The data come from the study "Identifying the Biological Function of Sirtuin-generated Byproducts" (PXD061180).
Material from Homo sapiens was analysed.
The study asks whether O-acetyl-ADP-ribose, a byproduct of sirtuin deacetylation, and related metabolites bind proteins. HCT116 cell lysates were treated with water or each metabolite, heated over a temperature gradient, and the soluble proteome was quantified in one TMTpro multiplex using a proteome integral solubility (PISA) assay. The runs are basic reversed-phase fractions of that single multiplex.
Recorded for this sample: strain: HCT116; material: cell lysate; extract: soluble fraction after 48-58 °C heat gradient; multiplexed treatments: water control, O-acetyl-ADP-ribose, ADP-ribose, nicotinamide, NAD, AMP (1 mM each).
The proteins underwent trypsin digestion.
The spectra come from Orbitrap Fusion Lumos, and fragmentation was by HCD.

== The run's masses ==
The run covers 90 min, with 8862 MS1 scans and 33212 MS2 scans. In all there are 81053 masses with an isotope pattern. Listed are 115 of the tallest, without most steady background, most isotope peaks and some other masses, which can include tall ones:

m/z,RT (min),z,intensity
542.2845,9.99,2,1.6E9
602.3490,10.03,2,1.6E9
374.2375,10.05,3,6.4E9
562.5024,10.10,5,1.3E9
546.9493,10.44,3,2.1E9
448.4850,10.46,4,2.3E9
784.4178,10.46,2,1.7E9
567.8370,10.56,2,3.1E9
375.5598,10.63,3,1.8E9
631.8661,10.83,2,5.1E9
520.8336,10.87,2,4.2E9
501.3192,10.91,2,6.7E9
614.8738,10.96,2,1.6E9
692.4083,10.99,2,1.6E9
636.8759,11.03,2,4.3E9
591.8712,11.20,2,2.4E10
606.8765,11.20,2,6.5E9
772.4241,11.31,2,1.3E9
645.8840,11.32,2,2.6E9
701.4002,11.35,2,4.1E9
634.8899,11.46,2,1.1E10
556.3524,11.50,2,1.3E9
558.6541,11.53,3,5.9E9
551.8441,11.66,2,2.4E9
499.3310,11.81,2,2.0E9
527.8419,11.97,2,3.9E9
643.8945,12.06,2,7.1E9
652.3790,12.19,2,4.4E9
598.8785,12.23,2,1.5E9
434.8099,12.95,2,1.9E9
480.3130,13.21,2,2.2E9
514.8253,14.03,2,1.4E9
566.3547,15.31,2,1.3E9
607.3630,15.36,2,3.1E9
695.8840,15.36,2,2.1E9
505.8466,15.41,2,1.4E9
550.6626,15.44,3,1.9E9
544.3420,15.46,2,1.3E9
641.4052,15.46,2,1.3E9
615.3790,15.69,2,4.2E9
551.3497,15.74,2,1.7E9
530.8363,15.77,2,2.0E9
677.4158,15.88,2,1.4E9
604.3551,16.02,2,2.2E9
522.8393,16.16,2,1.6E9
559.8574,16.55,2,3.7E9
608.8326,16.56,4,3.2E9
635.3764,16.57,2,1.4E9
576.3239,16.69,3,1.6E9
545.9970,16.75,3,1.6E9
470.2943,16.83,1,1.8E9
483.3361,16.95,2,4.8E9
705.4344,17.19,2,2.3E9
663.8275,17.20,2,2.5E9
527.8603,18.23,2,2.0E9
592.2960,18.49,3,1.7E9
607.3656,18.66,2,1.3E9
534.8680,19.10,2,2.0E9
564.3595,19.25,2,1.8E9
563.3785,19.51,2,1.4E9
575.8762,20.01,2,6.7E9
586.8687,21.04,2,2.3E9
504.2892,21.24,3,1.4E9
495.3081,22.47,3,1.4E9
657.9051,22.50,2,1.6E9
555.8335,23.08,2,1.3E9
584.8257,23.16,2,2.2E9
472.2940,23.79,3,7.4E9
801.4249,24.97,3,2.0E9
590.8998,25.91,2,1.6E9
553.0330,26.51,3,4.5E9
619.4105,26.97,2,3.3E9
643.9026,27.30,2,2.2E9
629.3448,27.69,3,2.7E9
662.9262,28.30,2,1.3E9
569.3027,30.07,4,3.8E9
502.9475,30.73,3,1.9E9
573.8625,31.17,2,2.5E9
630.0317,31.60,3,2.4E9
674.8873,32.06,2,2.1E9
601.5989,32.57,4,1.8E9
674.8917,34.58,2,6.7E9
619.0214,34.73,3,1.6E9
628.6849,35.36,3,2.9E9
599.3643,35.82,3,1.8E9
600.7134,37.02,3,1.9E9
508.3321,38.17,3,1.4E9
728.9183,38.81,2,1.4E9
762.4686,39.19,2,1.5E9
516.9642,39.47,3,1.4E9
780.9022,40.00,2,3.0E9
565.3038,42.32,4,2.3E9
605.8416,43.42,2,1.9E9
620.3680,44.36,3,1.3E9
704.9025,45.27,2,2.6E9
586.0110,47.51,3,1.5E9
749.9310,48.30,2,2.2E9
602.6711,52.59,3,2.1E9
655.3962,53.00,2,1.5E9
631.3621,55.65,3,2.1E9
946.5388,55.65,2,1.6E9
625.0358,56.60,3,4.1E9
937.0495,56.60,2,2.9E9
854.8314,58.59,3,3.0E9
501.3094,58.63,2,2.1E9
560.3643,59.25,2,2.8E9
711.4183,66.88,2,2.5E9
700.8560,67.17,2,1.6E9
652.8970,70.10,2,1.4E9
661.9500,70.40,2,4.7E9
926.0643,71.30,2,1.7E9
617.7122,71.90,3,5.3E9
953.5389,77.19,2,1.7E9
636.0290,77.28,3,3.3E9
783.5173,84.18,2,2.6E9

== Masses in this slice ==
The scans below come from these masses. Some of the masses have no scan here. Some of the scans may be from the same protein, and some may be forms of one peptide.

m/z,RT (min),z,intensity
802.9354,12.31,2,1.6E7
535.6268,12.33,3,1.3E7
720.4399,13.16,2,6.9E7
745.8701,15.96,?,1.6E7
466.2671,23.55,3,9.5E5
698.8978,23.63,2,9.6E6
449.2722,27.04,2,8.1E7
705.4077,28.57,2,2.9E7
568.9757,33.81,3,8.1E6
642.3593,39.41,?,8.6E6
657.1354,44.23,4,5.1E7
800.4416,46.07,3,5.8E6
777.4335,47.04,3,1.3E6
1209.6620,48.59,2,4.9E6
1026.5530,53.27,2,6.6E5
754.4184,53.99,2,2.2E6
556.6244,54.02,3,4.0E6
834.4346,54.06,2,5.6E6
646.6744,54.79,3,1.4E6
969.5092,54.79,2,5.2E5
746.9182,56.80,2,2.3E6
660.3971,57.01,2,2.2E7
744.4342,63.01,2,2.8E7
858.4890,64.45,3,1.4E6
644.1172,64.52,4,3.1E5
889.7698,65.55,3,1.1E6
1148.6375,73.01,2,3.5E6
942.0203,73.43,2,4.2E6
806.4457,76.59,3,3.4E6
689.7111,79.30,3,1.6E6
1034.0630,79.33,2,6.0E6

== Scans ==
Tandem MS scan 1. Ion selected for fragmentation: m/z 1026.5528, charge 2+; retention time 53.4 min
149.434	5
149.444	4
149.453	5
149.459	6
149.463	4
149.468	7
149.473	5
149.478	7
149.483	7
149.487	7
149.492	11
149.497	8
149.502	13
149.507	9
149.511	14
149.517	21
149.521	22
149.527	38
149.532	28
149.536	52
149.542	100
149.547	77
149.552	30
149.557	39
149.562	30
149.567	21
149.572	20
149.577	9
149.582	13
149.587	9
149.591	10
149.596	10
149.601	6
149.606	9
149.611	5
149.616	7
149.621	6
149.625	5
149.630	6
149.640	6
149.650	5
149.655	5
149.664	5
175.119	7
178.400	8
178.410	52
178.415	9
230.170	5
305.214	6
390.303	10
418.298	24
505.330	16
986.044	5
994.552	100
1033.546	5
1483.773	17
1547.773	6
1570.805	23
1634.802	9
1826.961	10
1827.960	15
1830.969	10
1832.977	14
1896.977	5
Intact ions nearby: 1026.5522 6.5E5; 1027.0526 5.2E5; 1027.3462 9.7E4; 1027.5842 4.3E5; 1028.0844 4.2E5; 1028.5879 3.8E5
Fragment matches: 175.119 -> y1, 305.214 -> tag ion, 390.303 -> a1, 418.298 -> b1, 505.330 -> b2, 994.552 -> parent-CH4SO^2, 1033.546 -> b7, 1483.773 -> y13-CH4SO, 1547.773 -> y13, 1570.805 -> y14-CH4SO, 1634.802 -> y14
Putative peptide: [+304.2071]-ISPSNTELTLM[+15.9949]IQER
Confidence in the match: 0.65

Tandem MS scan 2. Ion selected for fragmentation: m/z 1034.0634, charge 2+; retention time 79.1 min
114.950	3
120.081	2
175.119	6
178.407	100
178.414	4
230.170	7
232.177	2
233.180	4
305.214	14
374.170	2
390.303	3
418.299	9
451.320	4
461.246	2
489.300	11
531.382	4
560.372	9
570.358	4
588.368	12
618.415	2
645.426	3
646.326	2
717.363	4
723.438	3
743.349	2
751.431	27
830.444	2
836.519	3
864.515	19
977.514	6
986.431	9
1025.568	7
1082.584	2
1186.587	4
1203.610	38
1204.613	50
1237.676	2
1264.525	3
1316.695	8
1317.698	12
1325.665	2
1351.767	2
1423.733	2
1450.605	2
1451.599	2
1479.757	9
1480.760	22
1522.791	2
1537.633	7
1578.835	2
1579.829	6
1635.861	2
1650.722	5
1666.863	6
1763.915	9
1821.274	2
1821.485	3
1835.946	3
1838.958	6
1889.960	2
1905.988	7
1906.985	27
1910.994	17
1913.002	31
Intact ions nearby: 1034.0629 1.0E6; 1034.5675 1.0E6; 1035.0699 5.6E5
Fragment matches: 120.081 -> immonium F, 175.119 -> y1, 305.214 -> tag ion, 374.170 -> internal PEF, 461.246 -> y4, 489.300 -> b2, 560.372 -> a3, 570.358 -> b3-H2O, 588.368 -> b3, 646.326 -> y6, 717.363 -> y7, 723.438 -> a4, 751.431 -> b4, 830.444 -> y8, 836.519 -> a5, 864.515 -> b5, 977.514 -> y9, 1186.587 -> y11-NH3, 1203.610 -> y11, 1204.613 -> y11+i, 1237.676 -> b8, 1316.695 -> y12, 1317.698 -> y12+i, 1479.757 -> y13, 1578.835 -> y14
Putative peptide: [+304.2071]-PSVYIPEFIAANQSAR
Confidence in the match: 0.99

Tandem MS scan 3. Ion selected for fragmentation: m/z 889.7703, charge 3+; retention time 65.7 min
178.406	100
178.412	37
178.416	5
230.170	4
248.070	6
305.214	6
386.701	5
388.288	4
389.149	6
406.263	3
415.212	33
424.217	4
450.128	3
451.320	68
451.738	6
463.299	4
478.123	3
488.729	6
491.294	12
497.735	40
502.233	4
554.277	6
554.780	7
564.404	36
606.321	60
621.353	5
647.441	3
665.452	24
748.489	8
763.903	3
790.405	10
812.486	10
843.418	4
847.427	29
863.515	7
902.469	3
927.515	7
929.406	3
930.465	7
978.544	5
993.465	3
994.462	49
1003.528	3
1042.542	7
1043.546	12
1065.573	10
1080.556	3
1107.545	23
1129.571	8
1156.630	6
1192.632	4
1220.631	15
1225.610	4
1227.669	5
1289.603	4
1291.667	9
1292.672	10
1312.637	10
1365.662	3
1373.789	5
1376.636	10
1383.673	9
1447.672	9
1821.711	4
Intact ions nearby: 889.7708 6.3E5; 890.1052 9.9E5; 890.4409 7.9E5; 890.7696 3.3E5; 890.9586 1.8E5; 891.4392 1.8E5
Fragment matches: 248.070 -> internal SC[+57.0215], 305.214 -> tag ion, 389.149 -> internal PSGM[+15.9949], 450.128 -> internal SC[+57.0215]SD, 451.320 -> y1, 463.299 -> a1, 478.123 -> internal C[+57.0215]SDD, 491.294 -> b1, 502.233 -> internal PSGM[+15.9949]L, 564.404 -> y2, 606.321 -> b2, 647.441 -> y3-H2O, 665.452 -> y3, 748.489 -> y4-CH4SO, 790.405 -> b4, 812.486 -> y4, 847.427 -> b5, 863.515 -> y5-CH4SO, 927.515 -> y5, 930.465 -> b6-CH4SO, 978.544 -> y6-CH4SO, 994.462 -> b6, 1042.542 -> y6, 1043.546 -> b7-CH4SO, 1065.573 -> y7-CH4SO, 1107.545 -> b7, 1129.571 -> y7, 1156.630 -> b8-CH4SO, 1192.632 -> a8, 1220.631 -> b8, 1225.610 -> y8-CH4SO, 1227.669 -> b9-CH4SO, 1289.603 -> y8, 1291.667 -> b9, 1292.672 -> b9+i, 1312.637 -> y9-CH4SO, 1376.636 -> y9, 1383.673 -> y10-CH4SO, 1447.672 -> y10
Putative peptide: [+304.2071]-WDPSGM[+15.9949]LLASC[+57.0215]SDDM[+15.9949]TLK[+304.2071]
Confidence in the match: 0.99

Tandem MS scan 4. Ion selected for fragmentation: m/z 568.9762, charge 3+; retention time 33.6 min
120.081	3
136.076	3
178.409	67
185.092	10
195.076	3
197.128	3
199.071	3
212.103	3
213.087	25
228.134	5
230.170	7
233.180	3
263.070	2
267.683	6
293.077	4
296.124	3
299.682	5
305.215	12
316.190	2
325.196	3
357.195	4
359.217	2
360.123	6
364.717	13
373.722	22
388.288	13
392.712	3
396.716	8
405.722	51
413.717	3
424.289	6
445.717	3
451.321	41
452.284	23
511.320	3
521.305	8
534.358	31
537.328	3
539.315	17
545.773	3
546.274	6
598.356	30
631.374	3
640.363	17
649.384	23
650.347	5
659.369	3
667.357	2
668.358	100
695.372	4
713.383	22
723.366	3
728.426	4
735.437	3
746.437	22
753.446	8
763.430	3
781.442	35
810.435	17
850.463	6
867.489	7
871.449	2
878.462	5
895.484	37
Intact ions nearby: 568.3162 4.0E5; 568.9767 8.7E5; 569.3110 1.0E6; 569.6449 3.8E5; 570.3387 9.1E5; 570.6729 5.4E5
Fragment matches: 120.081 -> immonium F, 185.092 -> internal PD-CO, 212.103 -> internal NP, 213.087 -> internal PD, 228.134 -> internal IN, 263.070 -> internal DM[+15.9949], 267.683 -> y2-CH4SO^2, 299.682 -> y2^2, 305.215 -> tag ion, 325.196 -> y3-CH4SO^2, 357.195 -> y3^2, 360.123 -> internal PDM[+15.9949], 373.722 -> y4-CH4SO^2, 396.716 -> y4-H2O^2, 405.722 -> y4^2, 424.289 -> a1, 451.321 -> y1, 452.284 -> b1, 511.320 -> a2, 521.305 -> b2-H2O, 534.358 -> y2-CH4SO, 539.315 -> b2, 598.356 -> y2, 640.363 -> a3, 649.384 -> y3-CH4SO, 650.347 -> b3-H2O, 668.358 -> b3, 695.372 -> y3-H2O, 713.383 -> y3, 746.437 -> y4-CH4SO, 753.446 -> a4, 763.430 -> b4-H2O, 781.442 -> b4, 810.435 -> y4, 867.489 -> a5, 878.462 -> b5-NH3, 895.484 -> b5
Putative peptide: [+304.2071]-FSEINPDM[+15.9949]K[+304.2071]
Confidence in the match: 0.99

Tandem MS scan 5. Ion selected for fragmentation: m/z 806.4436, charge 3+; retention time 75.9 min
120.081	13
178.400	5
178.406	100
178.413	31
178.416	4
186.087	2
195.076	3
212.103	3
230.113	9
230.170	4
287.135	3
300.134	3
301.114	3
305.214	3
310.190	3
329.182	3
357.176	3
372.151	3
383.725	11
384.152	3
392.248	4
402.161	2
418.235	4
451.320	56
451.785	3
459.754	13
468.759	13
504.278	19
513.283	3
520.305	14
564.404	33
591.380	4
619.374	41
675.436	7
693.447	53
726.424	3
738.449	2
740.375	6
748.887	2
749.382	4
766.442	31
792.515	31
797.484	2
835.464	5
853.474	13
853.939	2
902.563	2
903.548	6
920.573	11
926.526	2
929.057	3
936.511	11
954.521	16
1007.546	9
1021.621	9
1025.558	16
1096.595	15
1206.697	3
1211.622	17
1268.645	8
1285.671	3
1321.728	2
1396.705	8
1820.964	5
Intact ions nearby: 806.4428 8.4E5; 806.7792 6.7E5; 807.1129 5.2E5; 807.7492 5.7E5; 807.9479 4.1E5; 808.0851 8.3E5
Fragment matches: 120.081 -> immonium F, 186.087 -> internal GQ, 212.103 -> internal QT-H2O, 230.113 -> internal QT, 287.135 -> internal GQT, 301.114 -> internal DGQ, 305.214 -> tag ion, 329.182 -> internal TQV, 357.176 -> internal QVE, 372.151 -> internal ADGQ, 392.248 -> b1, 402.161 -> internal DGQT, 451.320 -> y1, 451.785 -> y5-H2O^2, 520.305 -> b2, 564.404 -> y2, 591.380 -> a3, 619.374 -> b3, 675.436 -> y3-H2O, 693.447 -> y3, 738.449 -> a4, 766.442 -> b4, 792.515 -> y4, 835.464 -> b5-H2O, 853.474 -> b5, 902.563 -> y5-H2O, 903.548 -> y5-NH3, 920.573 -> y5, 926.526 -> a6, 936.511 -> b6-H2O, 954.521 -> b6, 1007.546 -> b7-H2O, 1021.621 -> y6, 1025.558 -> b7, 1096.595 -> b8, 1206.697 -> y8, 1211.622 -> b9, 1268.645 -> b10, 1321.728 -> y9, 1396.705 -> b11
Putative peptide: [+304.2071]-SQVFSTAADGQTQVEIK[+304.2071]
Confidence in the match: 0.99

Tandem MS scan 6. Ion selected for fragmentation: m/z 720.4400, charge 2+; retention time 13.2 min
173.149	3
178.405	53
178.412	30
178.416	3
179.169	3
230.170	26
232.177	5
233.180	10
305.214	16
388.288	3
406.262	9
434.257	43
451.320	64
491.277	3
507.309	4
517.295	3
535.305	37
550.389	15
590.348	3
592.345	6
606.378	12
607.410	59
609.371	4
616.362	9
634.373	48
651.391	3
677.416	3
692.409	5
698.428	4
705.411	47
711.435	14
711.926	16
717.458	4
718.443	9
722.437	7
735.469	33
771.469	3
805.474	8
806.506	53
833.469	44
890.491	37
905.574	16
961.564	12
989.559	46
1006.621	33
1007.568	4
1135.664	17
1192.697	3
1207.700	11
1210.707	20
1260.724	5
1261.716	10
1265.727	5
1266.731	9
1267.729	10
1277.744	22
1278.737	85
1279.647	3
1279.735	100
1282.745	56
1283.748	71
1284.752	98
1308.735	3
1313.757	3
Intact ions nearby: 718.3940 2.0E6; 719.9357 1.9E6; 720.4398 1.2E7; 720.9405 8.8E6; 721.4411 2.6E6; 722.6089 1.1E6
Fragment matches: 305.214 -> tag ion, 406.262 -> a1, 434.257 -> b1, 451.320 -> y1, 507.309 -> a2, 517.295 -> b2-H2O, 535.305 -> b2, 550.389 -> y2, 606.378 -> a3, 607.410 -> y3, 616.362 -> b3-H2O, 634.373 -> b3, 677.416 -> a4, 705.411 -> b4, 711.435 -> parent-H2O^2, 711.926 -> parent-NH3^2, 717.458 -> y4-H2O, 718.443 -> y4-NH3, 735.469 -> y4, 805.474 -> a5, 806.506 -> y5, 833.469 -> b5, 890.491 -> b6, 905.574 -> y6, 961.564 -> a7, 989.559 -> b7, 1006.621 -> y7
Putative peptide: [+304.2071]-ETVAQGVK[+304.2071]
Confidence in the match: 0.99

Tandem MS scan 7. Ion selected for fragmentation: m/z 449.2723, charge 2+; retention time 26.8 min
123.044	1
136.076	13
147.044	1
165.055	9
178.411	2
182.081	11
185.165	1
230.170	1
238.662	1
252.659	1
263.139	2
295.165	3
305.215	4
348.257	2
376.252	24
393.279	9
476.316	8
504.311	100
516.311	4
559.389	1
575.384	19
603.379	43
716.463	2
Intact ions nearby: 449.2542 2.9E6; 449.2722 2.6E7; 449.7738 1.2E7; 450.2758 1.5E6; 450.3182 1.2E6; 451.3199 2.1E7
Fragment matches: nothing assigned
Putative peptide: unidentified

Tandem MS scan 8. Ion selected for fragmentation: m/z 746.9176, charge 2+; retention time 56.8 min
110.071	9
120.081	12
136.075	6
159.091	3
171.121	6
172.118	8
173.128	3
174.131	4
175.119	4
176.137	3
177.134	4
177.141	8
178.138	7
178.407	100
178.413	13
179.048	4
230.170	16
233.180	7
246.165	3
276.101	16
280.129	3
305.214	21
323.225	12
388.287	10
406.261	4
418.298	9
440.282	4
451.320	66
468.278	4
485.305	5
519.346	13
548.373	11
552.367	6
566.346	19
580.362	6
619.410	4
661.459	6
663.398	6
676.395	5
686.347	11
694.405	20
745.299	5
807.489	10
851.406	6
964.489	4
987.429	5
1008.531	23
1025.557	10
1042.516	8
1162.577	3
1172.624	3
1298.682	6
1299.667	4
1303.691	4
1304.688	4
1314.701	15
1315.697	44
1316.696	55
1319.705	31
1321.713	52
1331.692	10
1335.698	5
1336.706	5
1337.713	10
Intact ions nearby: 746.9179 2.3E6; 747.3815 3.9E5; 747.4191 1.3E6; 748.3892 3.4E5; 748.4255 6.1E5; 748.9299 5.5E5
Fragment matches: 136.075 -> immonium Y, 305.214 -> tag ion, 440.282 -> a1, 451.320 -> y1, 468.278 -> b1, 566.346 -> y2, 676.395 -> y3-H2O, 686.347 -> b3, 694.405 -> y3, 807.489 -> y4, 1008.531 -> y6-NH3, 1025.557 -> y6, 1042.516 -> b6
Putative peptide: [+304.2071]-YAM[+15.9949]LQDK[+304.2071]
Confidence in the match: 0.98

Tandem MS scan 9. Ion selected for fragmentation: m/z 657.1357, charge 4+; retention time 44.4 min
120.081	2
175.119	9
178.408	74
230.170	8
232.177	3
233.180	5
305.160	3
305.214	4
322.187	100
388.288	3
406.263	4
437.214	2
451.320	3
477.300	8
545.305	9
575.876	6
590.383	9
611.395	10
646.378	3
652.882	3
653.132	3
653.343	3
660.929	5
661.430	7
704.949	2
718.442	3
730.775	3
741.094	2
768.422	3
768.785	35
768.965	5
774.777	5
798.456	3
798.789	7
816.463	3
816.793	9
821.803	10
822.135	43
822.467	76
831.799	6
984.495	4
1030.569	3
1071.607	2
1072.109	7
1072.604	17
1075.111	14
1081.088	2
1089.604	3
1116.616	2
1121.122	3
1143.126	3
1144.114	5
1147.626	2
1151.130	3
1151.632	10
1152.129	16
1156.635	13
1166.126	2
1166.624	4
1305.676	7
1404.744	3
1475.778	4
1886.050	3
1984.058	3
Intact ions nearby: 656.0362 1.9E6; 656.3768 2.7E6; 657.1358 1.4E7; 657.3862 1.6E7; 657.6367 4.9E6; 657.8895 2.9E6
Fragment matches: 120.081 -> immonium F, 175.119 -> y1, 305.160 -> y2-NH3, 305.214 -> tag ion, 322.187 -> y2, 406.263 -> b1, 437.214 -> y3, 477.300 -> b2, 545.305 -> y6^2, 575.876 -> b5^2, 590.383 -> b3, 611.395 -> b6^2, 652.882 -> parent-NH3^4, 653.132 -> parent-NH3^4+i, 653.343 -> y8^2, 660.929 -> b7^2, 661.430 -> b7^2+i, 718.442 -> b4, 768.422 -> internal GYK[+304.2071]D, 768.785 -> b13^3, 768.965 -> b9^2, 1075.111 -> y13^2, 1089.604 -> y6, 1305.676 -> y8, 1404.744 -> y9, 1475.778 -> y10
Putative peptide: [+304.2071]-TAIQK[+304.2071]AVSEGYK[+304.2071]DFR
Confidence in the match: 0.99

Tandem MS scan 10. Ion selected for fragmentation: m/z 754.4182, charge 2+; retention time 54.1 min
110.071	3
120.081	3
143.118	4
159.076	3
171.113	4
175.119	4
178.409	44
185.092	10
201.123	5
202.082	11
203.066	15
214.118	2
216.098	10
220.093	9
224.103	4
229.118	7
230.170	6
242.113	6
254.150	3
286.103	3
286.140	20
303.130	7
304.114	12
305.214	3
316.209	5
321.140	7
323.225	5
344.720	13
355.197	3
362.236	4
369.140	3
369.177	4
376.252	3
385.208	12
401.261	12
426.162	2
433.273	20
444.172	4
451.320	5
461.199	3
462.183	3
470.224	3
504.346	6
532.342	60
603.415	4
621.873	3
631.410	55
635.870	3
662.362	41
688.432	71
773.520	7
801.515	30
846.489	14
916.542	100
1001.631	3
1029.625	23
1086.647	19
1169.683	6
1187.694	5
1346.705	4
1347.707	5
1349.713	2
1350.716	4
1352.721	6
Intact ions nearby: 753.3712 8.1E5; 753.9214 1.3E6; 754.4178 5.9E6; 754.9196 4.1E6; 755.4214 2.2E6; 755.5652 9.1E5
Fragment matches: 143.118 -> internal AV-CO, 159.076 -> internal GT, 171.113 -> internal AV, 201.123 -> internal ID-CO, 202.082 -> y2-H2O, 203.066 -> y2-NH3, 216.098 -> internal TN, 220.093 -> y2, 229.118 -> internal ID, 286.140 -> internal GID, 303.130 -> y3-H2O, 304.114 -> y3-NH3, 305.214 -> tag ion, 321.140 -> y3, 362.236 -> b1, 385.208 -> internal VGID, 433.273 -> b2, 461.199 -> y5-H2O, 462.183 -> y5-NH3, 504.346 -> a3, 532.342 -> b3, 603.415 -> a4, 631.410 -> b4, 688.432 -> b5, 773.520 -> a6, 801.515 -> b6, 916.542 -> b7, 1001.631 -> a8, 1029.625 -> b8, 1086.647 -> b9, 1169.683 -> b10-H2O, 1187.694 -> b10
Putative peptide: [+304.2071]-GAVVGIDLGTTNS
Confidence in the match: 0.99

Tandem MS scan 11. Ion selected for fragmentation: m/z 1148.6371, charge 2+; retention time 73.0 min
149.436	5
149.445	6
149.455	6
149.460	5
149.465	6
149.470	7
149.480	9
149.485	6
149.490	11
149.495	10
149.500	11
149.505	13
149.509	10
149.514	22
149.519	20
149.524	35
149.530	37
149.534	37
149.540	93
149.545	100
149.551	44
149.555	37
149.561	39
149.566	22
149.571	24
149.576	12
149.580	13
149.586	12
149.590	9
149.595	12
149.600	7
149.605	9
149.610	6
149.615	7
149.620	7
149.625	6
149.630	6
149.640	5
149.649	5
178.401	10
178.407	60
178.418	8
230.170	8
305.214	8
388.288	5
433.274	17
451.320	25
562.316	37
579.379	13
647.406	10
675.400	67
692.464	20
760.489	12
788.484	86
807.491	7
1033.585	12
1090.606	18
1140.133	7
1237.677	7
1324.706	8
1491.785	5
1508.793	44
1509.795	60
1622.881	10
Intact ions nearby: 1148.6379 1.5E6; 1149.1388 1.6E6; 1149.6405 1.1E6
Fragment matches: 305.214 -> tag ion, 433.274 -> b1, 451.320 -> y1, 562.316 -> b2, 579.379 -> y2, 647.406 -> a3, 675.400 -> b3, 692.464 -> y3, 760.489 -> a4, 788.484 -> b4, 807.491 -> y4, 1033.585 -> y6, 1090.606 -> y7, 1140.133 -> parent-NH3^2, 1237.677 -> y8, 1324.706 -> y9, 1508.793 -> y11, 1509.795 -> y11+i
Putative peptide: [+304.2071]-QELLPSSFGPEDLQK[+304.2071]
Confidence in the match: 0.99

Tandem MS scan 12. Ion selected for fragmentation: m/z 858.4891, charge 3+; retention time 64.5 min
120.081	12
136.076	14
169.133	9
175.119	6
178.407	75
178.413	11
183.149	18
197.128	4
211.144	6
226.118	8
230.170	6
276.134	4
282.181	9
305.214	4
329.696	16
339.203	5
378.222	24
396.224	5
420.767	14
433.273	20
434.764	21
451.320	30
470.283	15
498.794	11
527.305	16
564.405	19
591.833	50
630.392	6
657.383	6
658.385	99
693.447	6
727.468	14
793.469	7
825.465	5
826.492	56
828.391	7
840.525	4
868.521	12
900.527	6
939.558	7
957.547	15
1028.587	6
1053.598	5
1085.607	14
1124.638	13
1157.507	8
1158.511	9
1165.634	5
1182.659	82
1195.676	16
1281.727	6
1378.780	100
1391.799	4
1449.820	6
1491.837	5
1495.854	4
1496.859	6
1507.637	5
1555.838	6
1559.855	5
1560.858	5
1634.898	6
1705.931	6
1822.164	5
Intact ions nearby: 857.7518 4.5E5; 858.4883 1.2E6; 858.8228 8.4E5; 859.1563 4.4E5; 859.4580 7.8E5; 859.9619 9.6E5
Fragment matches: 169.133 -> internal PV-CO, 175.119 -> y1, 183.149 -> internal PI-CO, 197.128 -> internal PV, 211.144 -> internal PI, 226.118 -> internal PQ, 282.181 -> internal PIA, 305.214 -> tag ion, 339.203 -> internal QPI, 396.224 -> internal PIAGG, 433.273 -> b2, 591.833 -> y13^2, 630.392 -> a4, 658.385 -> b4, 840.525 -> a6, 868.521 -> b6, 900.527 -> y9, 939.558 -> b7, 957.547 -> y10, 1028.587 -> y11, 1053.598 -> b9, 1085.607 -> y12, 1124.638 -> b10, 1165.634 -> y13-NH3, 1182.659 -> y13, 1195.676 -> b11, 1281.727 -> y14, 1378.780 -> y15, 1391.799 -> b13, 1449.820 -> y16, 1559.855 -> y18-H2O, 1560.858 -> y18-NH3, 1634.898 -> y19, 1705.931 -> y20
Putative peptide: [+304.2071]-GAPQPIAGGAAPVPGAGGGANSLLLR
Confidence in the match: 0.99

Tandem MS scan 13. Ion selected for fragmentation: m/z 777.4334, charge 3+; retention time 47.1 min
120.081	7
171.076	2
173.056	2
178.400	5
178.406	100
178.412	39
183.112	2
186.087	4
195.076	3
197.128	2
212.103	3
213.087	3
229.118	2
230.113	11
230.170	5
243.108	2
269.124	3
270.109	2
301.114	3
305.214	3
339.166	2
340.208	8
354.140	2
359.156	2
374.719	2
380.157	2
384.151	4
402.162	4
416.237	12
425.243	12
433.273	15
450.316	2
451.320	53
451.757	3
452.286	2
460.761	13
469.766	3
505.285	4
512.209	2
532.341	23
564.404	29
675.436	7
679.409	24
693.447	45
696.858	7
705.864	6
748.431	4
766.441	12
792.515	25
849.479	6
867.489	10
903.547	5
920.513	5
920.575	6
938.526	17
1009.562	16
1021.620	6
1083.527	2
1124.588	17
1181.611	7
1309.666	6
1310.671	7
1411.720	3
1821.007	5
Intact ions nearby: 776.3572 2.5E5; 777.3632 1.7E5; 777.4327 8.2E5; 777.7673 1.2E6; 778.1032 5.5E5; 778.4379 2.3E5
Against scan 5, this peptide measures about 87.03 Da lighter. The peaks in common include that scan's y1, y2, y3, y4, y5 and y6. Moved by the same mass: that scan's b2 to 433.273 (b1 here), b3 to 532.341 (b2 here), b4 to 679.409 (b3 here), b5 to 766.441 (b4 here), b6 to 867.489 (b5 here).
Fragment matches: 120.081 -> immonium F, 173.056 -> internal DG, 186.087 -> internal GQ, 212.103 -> internal QT-H2O, 229.118 -> internal VE, 230.113 -> internal QT, 301.114 -> internal DGQ, 305.214 -> tag ion, 359.156 -> internal TAAD, 402.162 -> internal DGQT, 433.273 -> b1, 451.320 -> y1, 532.341 -> b2, 564.404 -> y2, 675.436 -> y3-H2O, 679.409 -> b3, 693.447 -> y3, 748.431 -> b4-H2O, 766.441 -> b4, 792.515 -> y4, 849.479 -> b5-H2O, 867.489 -> b5, 903.547 -> y5-NH3, 920.513 -> b6-H2O, 920.575 -> y5, 938.526 -> b6, 1009.562 -> b7, 1021.620 -> y6, 1124.588 -> b8, 1181.611 -> b9, 1309.666 -> b10, 1310.671 -> b10+i
Putative peptide: [+304.2071]-QVFSTAADGQTQVEIK[+304.2071]
Confidence in the match: 0.99

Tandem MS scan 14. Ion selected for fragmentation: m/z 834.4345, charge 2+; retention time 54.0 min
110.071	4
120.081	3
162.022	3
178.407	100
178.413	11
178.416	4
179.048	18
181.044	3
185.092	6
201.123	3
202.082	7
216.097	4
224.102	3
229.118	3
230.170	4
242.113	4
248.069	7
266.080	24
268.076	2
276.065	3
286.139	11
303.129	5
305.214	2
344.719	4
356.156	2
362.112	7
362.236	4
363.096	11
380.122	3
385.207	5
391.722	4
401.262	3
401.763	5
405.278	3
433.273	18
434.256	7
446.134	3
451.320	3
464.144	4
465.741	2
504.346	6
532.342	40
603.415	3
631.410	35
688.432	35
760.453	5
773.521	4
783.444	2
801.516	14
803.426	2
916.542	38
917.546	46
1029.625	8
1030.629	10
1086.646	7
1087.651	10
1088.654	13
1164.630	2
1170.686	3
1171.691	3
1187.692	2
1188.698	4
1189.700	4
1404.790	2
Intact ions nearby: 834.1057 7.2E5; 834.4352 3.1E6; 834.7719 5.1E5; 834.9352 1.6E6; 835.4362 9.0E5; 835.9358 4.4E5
Relative to scan 10, the neutral mass is about 160.03 Da heavier. Shared peaks include that scan's b3, b4, b5, b6, b7, b8, b9 and b10. Moved by the same mass: scan 10's y2 to 380.122 (y3 here).
Fragment matches: 179.048 -> y1, 201.123 -> internal ID-CO, 202.082 -> internal NS, 216.097 -> internal TN, 229.118 -> internal ID, 248.069 -> y2-H2O, 266.080 -> y2, 286.139 -> internal GID, 303.129 -> internal TNS, 305.214 -> tag ion, 362.112 -> y3-H2O, 362.236 -> b1, 363.096 -> y3-NH3, 380.122 -> y3, 385.207 -> internal VGID, 405.278 -> a2, 433.273 -> b2, 464.144 -> y4-NH3, 504.346 -> a3, 532.342 -> b3, 603.415 -> a4, 631.410 -> b4, 688.432 -> b5, 773.521 -> a6, 801.516 -> b6, 916.542 -> b7, 1029.625 -> b8, 1030.629 -> b8+i, 1086.646 -> b9, 1187.692 -> b10
Putative peptide: [+304.2071]-GAVVGIDLGTTNSC[+57.0215]
Confidence in the match: 0.99

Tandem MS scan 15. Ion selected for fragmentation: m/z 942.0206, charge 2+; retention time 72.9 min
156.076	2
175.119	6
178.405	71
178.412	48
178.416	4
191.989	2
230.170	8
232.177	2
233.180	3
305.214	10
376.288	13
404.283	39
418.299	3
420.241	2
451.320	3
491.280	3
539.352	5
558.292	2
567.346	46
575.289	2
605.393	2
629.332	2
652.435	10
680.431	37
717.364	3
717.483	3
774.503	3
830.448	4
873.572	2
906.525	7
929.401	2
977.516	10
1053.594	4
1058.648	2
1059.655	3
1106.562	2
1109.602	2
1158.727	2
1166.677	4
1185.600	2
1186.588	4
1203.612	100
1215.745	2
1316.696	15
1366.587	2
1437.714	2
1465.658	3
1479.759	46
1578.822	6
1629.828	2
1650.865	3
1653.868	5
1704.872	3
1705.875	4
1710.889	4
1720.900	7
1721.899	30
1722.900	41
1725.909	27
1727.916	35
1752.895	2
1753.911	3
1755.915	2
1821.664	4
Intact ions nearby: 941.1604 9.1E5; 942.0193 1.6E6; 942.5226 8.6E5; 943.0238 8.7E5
Relative to scan 2, the neutral mass is about 184.09 Da lighter. The peaks in common include scan 2's y1, y7, y8, y9, y11, y12 and y13. Shifted by that mass: that scan's b3 to 404.283 (b1 here), b4 to 567.346 (b2 here), b5 to 680.431 (b3 here), b8 to 1053.594 (b6 here).
Fragment matches: 175.119 -> y1, 305.214 -> tag ion, 376.288 -> a1, 404.283 -> b1, 539.352 -> a2, 558.292 -> internal PEFIA, 567.346 -> b2, 575.289 -> y5, 629.332 -> internal PEFIAA, 652.435 -> a3, 680.431 -> b3, 717.364 -> y7, 830.448 -> y8, 906.525 -> b5, 977.516 -> y9, 1053.594 -> b6, 1106.562 -> y10, 1166.677 -> b7, 1185.600 -> y11-H2O, 1186.588 -> y11-NH3, 1203.612 -> y11, 1316.696 -> y12, 1479.759 -> y13
Putative peptide: [+304.2071]-VYIPEFIAANQSAR
Confidence in the match: 0.99

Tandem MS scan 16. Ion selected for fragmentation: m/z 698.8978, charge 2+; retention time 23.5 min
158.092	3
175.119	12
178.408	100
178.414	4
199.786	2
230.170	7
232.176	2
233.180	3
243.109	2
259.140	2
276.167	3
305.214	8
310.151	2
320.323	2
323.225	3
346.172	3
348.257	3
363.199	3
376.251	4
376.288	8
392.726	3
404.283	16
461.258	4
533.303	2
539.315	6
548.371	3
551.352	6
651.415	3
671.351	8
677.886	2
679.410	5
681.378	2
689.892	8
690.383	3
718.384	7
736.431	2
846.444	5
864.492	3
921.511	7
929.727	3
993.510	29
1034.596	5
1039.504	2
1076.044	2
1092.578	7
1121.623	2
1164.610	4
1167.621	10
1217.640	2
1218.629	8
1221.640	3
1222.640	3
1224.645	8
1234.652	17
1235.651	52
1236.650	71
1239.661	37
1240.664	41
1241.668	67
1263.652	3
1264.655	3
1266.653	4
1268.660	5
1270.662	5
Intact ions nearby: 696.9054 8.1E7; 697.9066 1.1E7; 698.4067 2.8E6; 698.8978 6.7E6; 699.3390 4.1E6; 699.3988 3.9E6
Fragment matches: 158.092 -> y1-NH3, 175.119 -> y1, 243.109 -> internal GQG, 259.140 -> y2-NH3, 276.167 -> y2, 305.214 -> tag ion, 346.172 -> y3-NH3, 363.199 -> y3, 376.288 -> a1, 404.283 -> b1, 533.303 -> y5, 551.352 -> b2, 651.415 -> a3, 679.410 -> b3, 689.892 -> parent-H2O^2, 690.383 -> parent-NH3^2, 718.384 -> y7, 736.431 -> b4, 846.444 -> y8, 864.492 -> b5, 921.511 -> b6, 993.510 -> y9, 1034.596 -> b7, 1121.623 -> b8
Putative peptide: [+304.2071]-VFQGQGLSTR
Confidence in the match: 0.99

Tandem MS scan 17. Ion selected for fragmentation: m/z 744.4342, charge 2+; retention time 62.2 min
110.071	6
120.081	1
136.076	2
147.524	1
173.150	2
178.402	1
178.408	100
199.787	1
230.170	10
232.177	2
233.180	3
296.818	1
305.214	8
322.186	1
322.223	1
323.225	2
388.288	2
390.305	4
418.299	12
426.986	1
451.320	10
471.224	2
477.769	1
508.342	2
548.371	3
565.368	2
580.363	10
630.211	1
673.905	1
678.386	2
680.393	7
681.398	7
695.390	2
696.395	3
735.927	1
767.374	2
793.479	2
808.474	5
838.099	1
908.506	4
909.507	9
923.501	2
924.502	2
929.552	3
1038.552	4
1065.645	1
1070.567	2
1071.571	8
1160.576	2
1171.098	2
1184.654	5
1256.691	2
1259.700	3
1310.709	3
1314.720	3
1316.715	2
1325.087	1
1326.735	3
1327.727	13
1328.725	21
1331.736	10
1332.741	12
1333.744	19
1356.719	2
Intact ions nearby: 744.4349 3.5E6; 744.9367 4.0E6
Fragment matches: 120.081 -> immonium F, 305.214 -> tag ion, 390.305 -> a1, 418.299 -> b1, 451.320 -> y1, 565.368 -> b2, 580.363 -> y2, 680.393 -> b3, 695.390 -> y3, 735.927 -> parent-NH3^2, 793.479 -> b4, 808.474 -> y4, 908.506 -> b5, 923.501 -> y5, 1070.567 -> y6
Putative peptide: [+304.2071]-LFDLDEK[+304.2071]
Confidence in the match: 0.99

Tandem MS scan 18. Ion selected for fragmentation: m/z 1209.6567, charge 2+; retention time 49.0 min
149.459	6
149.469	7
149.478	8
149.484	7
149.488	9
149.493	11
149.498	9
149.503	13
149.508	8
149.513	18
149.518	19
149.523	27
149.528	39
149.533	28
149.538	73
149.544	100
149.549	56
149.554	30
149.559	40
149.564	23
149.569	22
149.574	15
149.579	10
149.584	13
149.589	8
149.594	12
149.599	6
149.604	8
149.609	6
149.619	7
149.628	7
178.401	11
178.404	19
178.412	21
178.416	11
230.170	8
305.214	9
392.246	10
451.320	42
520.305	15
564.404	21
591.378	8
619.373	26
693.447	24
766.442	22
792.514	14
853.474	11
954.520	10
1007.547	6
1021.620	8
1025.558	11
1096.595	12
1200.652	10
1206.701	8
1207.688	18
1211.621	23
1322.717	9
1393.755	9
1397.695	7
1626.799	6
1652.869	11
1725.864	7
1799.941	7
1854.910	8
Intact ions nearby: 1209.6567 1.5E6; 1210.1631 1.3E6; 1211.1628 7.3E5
Relative to scan 5, the neutral mass is about 0.99 Da heavier. Shared peaks include that scan's b7, b8, b9, y1, y2, y3, y4 and y6. Moved by the same mass: that scan's b11 to 1397.695, y8 to 1207.688, y9 to 1322.717.
Fragment matches: 305.214 -> tag ion, 392.246 -> b1, 451.320 -> y1, 520.305 -> b2, 564.404 -> y2, 591.378 -> a3, 619.373 -> b3, 693.447 -> y3, 766.442 -> b4, 792.514 -> y4, 853.474 -> b5, 954.520 -> b6, 1007.547 -> b7-H2O, 1021.620 -> y6, 1025.558 -> b7, 1096.595 -> b8, 1200.652 -> parent-H2O^2, 1207.688 -> y8, 1211.621 -> b9, 1322.717 -> y9, 1393.755 -> y10, 1397.695 -> b11, 1626.799 -> b13, 1652.869 -> y13, 1725.864 -> b14, 1799.941 -> y14, 1854.910 -> b15
Putative peptide: [+304.2071]-SQVFSTAADGQ[+0.9840]TQVEIK[+304.2071]
Confidence in the match: 0.95

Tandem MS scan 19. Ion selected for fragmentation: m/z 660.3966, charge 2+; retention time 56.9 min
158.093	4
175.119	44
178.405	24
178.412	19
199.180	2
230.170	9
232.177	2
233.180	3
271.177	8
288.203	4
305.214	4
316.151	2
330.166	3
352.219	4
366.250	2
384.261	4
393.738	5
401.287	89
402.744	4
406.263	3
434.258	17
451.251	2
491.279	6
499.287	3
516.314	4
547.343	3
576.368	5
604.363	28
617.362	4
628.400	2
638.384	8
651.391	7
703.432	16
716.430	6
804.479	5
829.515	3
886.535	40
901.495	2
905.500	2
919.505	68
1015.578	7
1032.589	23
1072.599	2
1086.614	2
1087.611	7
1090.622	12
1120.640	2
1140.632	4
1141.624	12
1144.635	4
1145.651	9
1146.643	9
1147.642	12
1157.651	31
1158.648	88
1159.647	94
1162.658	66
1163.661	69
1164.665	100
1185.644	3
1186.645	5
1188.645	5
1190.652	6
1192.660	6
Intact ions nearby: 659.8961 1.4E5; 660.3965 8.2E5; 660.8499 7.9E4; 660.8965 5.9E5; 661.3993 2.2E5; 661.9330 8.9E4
Fragment matches: 158.093 -> y1-NH3, 175.119 -> y1, 271.177 -> y2-NH3, 288.203 -> y2, 305.214 -> tag ion, 316.151 -> internal VTD, 330.166 -> internal TDL, 384.261 -> y3-NH3, 401.287 -> y3, 406.263 -> a1, 434.258 -> b1, 491.279 -> b2, 499.287 -> y4-NH3, 516.314 -> y4, 576.368 -> a3, 604.363 -> b3, 617.362 -> y5, 651.391 -> parent-H2O^2, 703.432 -> b4, 716.430 -> y6, 804.479 -> b5, 829.515 -> y7, 886.535 -> y8, 901.495 -> b6-H2O, 919.505 -> b6, 1032.589 -> b7
Putative peptide: [+304.2071]-EGIVTDLIR
Confidence in the match: 0.99

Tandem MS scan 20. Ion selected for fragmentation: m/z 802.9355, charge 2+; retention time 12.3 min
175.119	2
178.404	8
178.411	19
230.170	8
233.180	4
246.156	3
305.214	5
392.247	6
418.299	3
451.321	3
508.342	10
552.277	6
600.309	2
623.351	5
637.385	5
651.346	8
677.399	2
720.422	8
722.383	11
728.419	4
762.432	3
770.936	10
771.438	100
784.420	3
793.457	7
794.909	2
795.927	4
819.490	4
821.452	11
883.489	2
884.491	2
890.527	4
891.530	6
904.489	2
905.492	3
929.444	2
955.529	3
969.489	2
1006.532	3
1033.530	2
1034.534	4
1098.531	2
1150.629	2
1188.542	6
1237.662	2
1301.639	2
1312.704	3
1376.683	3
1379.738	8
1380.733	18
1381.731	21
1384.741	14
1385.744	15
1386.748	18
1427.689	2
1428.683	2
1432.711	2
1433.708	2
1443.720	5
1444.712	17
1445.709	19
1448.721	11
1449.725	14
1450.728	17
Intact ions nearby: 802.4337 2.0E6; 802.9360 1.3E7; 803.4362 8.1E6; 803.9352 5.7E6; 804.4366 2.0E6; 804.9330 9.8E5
Fragment matches: 305.214 -> tag ion, 392.247 -> b1, 451.321 -> y1, 508.342 -> y2, 552.277 -> b2, 623.351 -> a3, 637.385 -> y3, 651.346 -> b3, 720.422 -> y4-CH4SO, 722.383 -> b4, 770.936 -> parent-CH4SO^2, 784.420 -> y4, 793.457 -> a5, 819.490 -> y5-CH4SO, 821.452 -> b5, 883.489 -> y5, 890.527 -> y6-CH4SO, 904.489 -> b6-CH4SO, 1033.530 -> b7-CH4SO
Putative peptide: [+304.2071]-SC[+57.0215]VAVM[+15.9949]EGK[+304.2071]
Confidence in the match: 0.90

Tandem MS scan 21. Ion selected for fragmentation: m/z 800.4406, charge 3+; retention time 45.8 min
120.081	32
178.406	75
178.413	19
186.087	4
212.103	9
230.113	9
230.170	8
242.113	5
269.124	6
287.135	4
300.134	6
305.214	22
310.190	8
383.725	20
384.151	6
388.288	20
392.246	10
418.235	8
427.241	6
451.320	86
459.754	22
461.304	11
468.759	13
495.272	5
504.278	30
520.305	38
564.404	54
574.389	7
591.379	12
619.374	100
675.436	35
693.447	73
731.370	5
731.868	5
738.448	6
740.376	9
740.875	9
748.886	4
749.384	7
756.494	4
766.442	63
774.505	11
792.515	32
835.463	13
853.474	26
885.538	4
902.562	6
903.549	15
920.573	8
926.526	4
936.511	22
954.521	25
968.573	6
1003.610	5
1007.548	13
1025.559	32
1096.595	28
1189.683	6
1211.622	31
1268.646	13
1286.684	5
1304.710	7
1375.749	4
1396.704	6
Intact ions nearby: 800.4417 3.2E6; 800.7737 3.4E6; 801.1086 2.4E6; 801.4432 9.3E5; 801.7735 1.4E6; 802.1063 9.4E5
Against scan 5, this peptide measures about 18.01 Da lighter. Recurring here: that scan's b9, b10, b11, y1, y2, y3, y4 and y5. Moved by the same mass: scan 5's y6 to 1003.610.
Fragment matches: 120.081 -> immonium F, 186.087 -> internal GQ, 212.103 -> internal QT[-18.0106], 269.124 -> internal GQT[-18.0106], 305.214 -> tag ion, 384.151 -> internal DGQT[-18.0106], 392.246 -> b1, 451.320 -> y1, 520.305 -> b2, 564.404 -> y2, 591.379 -> a3, 619.374 -> b3, 675.436 -> y3-H2O, 693.447 -> y3, 738.448 -> a4, 766.442 -> b4, 774.505 -> y4-H2O, 792.515 -> y4, 835.463 -> b5-H2O, 853.474 -> b5, 902.562 -> y5-H2O, 903.549 -> y5-NH3, 920.573 -> y5, 926.526 -> a6, 936.511 -> b6-H2O, 954.521 -> b6, 1003.610 -> y6, 1007.548 -> b7-H2O, 1025.559 -> b7, 1096.595 -> b8, 1211.622 -> b9, 1268.646 -> b10, 1286.684 -> y9-NH3, 1396.704 -> b11
Putative peptide: [+304.2071]-SQVFSTAADGQT[-18.0106]QVEIK[+304.2071]
Confidence in the match: 0.90

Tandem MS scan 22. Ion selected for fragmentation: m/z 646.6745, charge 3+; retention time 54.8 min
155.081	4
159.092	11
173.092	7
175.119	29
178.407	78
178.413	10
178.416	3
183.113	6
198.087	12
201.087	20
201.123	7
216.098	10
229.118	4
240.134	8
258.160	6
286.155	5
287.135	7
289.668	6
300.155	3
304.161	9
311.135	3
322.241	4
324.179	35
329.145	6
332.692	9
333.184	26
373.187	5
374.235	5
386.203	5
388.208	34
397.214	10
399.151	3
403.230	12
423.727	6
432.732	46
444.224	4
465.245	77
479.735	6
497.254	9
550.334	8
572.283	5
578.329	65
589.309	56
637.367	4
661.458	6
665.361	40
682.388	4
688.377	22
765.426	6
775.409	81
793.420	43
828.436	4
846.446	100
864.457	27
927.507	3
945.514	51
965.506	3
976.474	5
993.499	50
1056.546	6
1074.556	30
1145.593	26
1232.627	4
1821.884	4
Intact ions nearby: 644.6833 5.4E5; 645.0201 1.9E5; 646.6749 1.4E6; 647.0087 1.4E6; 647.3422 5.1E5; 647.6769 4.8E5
Fragment matches: 159.092 -> immonium W, 173.092 -> internal AE-CO, 175.119 -> y1, 183.113 -> internal LS-H2O, 198.087 -> internal SQ-H2O, 201.087 -> internal AE, 201.123 -> internal LS, 216.098 -> internal SQ, 229.118 -> internal EV, 286.155 -> y2-H2O, 287.135 -> y2-NH3, 300.155 -> internal AEV, 304.161 -> y2, 311.135 -> internal QAE-H2O, 329.145 -> internal QAE, 373.187 -> internal SVW, 386.203 -> y3-NH3, 388.208 -> y6^2, 403.230 -> y3, 423.727 -> y7^2, 444.224 -> internal ASVW, 465.245 -> b1, 550.334 -> a2, 572.283 -> y4-NH3, 578.329 -> b2, 589.309 -> y4, 637.367 -> a3, 665.361 -> b3, 688.377 -> y5, 765.426 -> a4, 775.409 -> y6, 793.420 -> b4, 828.436 -> y7-H2O, 846.446 -> y7, 864.457 -> b5, 927.507 -> y8-H2O, 945.514 -> y8, 965.506 -> a6, 976.474 -> b6-NH3, 993.499 -> b6, 1056.546 -> y9-H2O, 1074.556 -> y9, 1145.593 -> y10, 1232.627 -> b9-H2O
Putative peptide: [+304.2071]-C[+57.0215]LSQAEVASVWVER
Confidence in the match: 0.99

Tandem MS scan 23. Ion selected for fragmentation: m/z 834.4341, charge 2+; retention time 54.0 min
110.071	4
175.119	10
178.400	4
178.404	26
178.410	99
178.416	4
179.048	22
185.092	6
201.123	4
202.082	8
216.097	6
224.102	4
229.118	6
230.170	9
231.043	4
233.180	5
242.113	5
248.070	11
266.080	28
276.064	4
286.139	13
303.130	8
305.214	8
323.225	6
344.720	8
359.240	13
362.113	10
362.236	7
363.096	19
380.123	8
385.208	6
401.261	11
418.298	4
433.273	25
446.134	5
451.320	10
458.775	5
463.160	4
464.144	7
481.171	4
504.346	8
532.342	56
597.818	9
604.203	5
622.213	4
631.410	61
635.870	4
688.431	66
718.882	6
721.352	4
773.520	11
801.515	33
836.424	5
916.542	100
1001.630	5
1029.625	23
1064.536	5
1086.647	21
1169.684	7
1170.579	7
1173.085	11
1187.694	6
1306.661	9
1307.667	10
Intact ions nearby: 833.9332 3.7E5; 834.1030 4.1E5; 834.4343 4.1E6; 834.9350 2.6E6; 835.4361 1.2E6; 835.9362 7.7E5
Same precursor as scan 14 and at about the same time. The peaks in common include that scan's b6, b7, b8, b9, b10, y1, y2 and y3.
Fragment matches: 179.048 -> y1, 201.123 -> internal ID-CO, 202.082 -> internal NS, 216.097 -> internal TN, 229.118 -> internal ID, 248.070 -> y2-H2O, 266.080 -> y2, 286.139 -> internal GID, 303.130 -> internal TNS, 305.214 -> tag ion, 362.113 -> y3-H2O, 362.236 -> b1, 363.096 -> y3-NH3, 380.123 -> y3, 385.208 -> internal VGID, 433.273 -> b2, 463.160 -> y4-H2O, 464.144 -> y4-NH3, 481.171 -> y4, 504.346 -> a3, 532.342 -> b3, 622.213 -> y6-NH3, 631.410 -> b4, 688.431 -> b5, 773.520 -> a6, 801.515 -> b6, 916.542 -> b7, 1001.630 -> a8, 1029.625 -> b8, 1086.647 -> b9, 1169.684 -> b10-H2O, 1187.694 -> b10
Putative peptide: [+304.2071]-GAVVGIDLGTTNSC[+57.0215]
Confidence in the match: 0.99

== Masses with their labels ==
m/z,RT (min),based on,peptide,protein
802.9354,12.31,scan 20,[+304.2071]-SC[+57.0215]VAVM[+15.9949]EGK[+304.2071],HSPA9
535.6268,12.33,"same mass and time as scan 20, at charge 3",[+304.2071]-SC[+57.0215]VAVM[+15.9949]EGK[+304.2071],HSPA9
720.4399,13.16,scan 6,[+304.2071]-ETVAQGVK[+304.2071],SAAL1
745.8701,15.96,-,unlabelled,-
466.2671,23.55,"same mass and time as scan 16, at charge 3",[+304.2071]-VFQGQGLSTR,ADGRE5
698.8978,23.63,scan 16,[+304.2071]-VFQGQGLSTR,ADGRE5
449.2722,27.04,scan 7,unlabelled,-
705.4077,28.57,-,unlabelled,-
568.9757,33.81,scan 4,[+304.2071]-FSEINPDM[+15.9949]K[+304.2071],ADGRE5
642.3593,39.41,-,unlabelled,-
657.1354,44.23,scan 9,[+304.2071]-TAIQK[+304.2071]AVSEGYK[+304.2071]DFR,CDA
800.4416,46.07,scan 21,[+304.2071]-SQVFSTAADGQT[-18.0106]QVEIK[+304.2071],HSPA9
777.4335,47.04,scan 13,[+304.2071]-QVFSTAADGQTQVEIK[+304.2071],HSPA9
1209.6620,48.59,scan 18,[+304.2071]-SQVFSTAADGQ[+0.9840]TQVEIK[+304.2071],HSPA9
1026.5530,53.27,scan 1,[+304.2071]-ISPSNTELTLM[+15.9949]IQER (uncertain),"ADGRE5, if the peptide is right"
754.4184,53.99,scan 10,[+304.2071]-GAVVGIDLGTTNS,HSPA9
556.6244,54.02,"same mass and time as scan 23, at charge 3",[+304.2071]-GAVVGIDLGTTNSC[+57.0215],HSPA9
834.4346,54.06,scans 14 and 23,[+304.2071]-GAVVGIDLGTTNSC[+57.0215],HSPA9
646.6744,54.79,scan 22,[+304.2071]-C[+57.0215]LSQAEVASVWVER,SAAL1
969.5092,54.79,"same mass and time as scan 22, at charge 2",[+304.2071]-C[+57.0215]LSQAEVASVWVER,SAAL1
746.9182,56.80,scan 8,[+304.2071]-YAM[+15.9949]LQDK[+304.2071],DAXX
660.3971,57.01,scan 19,[+304.2071]-EGIVTDLIR,HSPA9
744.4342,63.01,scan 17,[+304.2071]-LFDLDEK[+304.2071],SAAL1
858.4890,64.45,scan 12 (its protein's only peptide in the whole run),[+304.2071]-GAPQPIAGGAAPVPGAGGGANSLLLR,PHLPP1 (rests on one peptide)
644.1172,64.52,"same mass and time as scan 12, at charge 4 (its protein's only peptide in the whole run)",[+304.2071]-GAPQPIAGGAAPVPGAGGGANSLLLR,PHLPP1 (rests on one peptide)
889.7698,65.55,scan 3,[+304.2071]-WDPSGM[+15.9949]LLASC[+57.0215]SDDM[+15.9949]TLK[+304.2071],TBL1X (or a close relative)
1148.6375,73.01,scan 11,[+304.2071]-QELLPSSFGPEDLQK[+304.2071],CDA
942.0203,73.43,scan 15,[+304.2071]-VYIPEFIAANQSAR,ISYNA1
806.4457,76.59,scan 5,[+304.2071]-SQVFSTAADGQTQVEIK[+304.2071],HSPA9
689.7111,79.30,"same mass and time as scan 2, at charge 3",[+304.2071]-PSVYIPEFIAANQSAR,ISYNA1
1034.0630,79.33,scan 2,[+304.2071]-PSVYIPEFIAANQSAR,ISYNA1

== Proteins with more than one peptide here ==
- Scans 2 and 15: 2 peptides of Inositol-3-phosphate synthase 1 (ISYNA1, Q9NPH2). These scans cover residues 176-191 of its 558 residues.
- Scans 4 and 16: 2 peptides of Adhesion G protein-coupled receptor E5 (ADGRE5, P48960). These scans cover residues 644-653 and 722-730 of its 835 residues. Scan 1 may belong here too.
- Scans 5, 10, 13, 14, 18, 19, 20, 21 and 23: 6 peptides of Stress-70 protein, mitochondrial (HSPA9, P38646). These scans cover residues 53-73, 352-360 and 469-485 of its 679 residues.
- Scans 6, 17 and 22: 3 peptides of Protein SAAL1 (SAAL1, Q96ER3). These scans cover residues 163-176, 210-216 and 414-421 of its 474 residues.
- Scans 9 and 11: 2 peptides of Cytidine deaminase (CDA, P32320). These scans cover residues 69-83 and 130-144 of its 146 residues.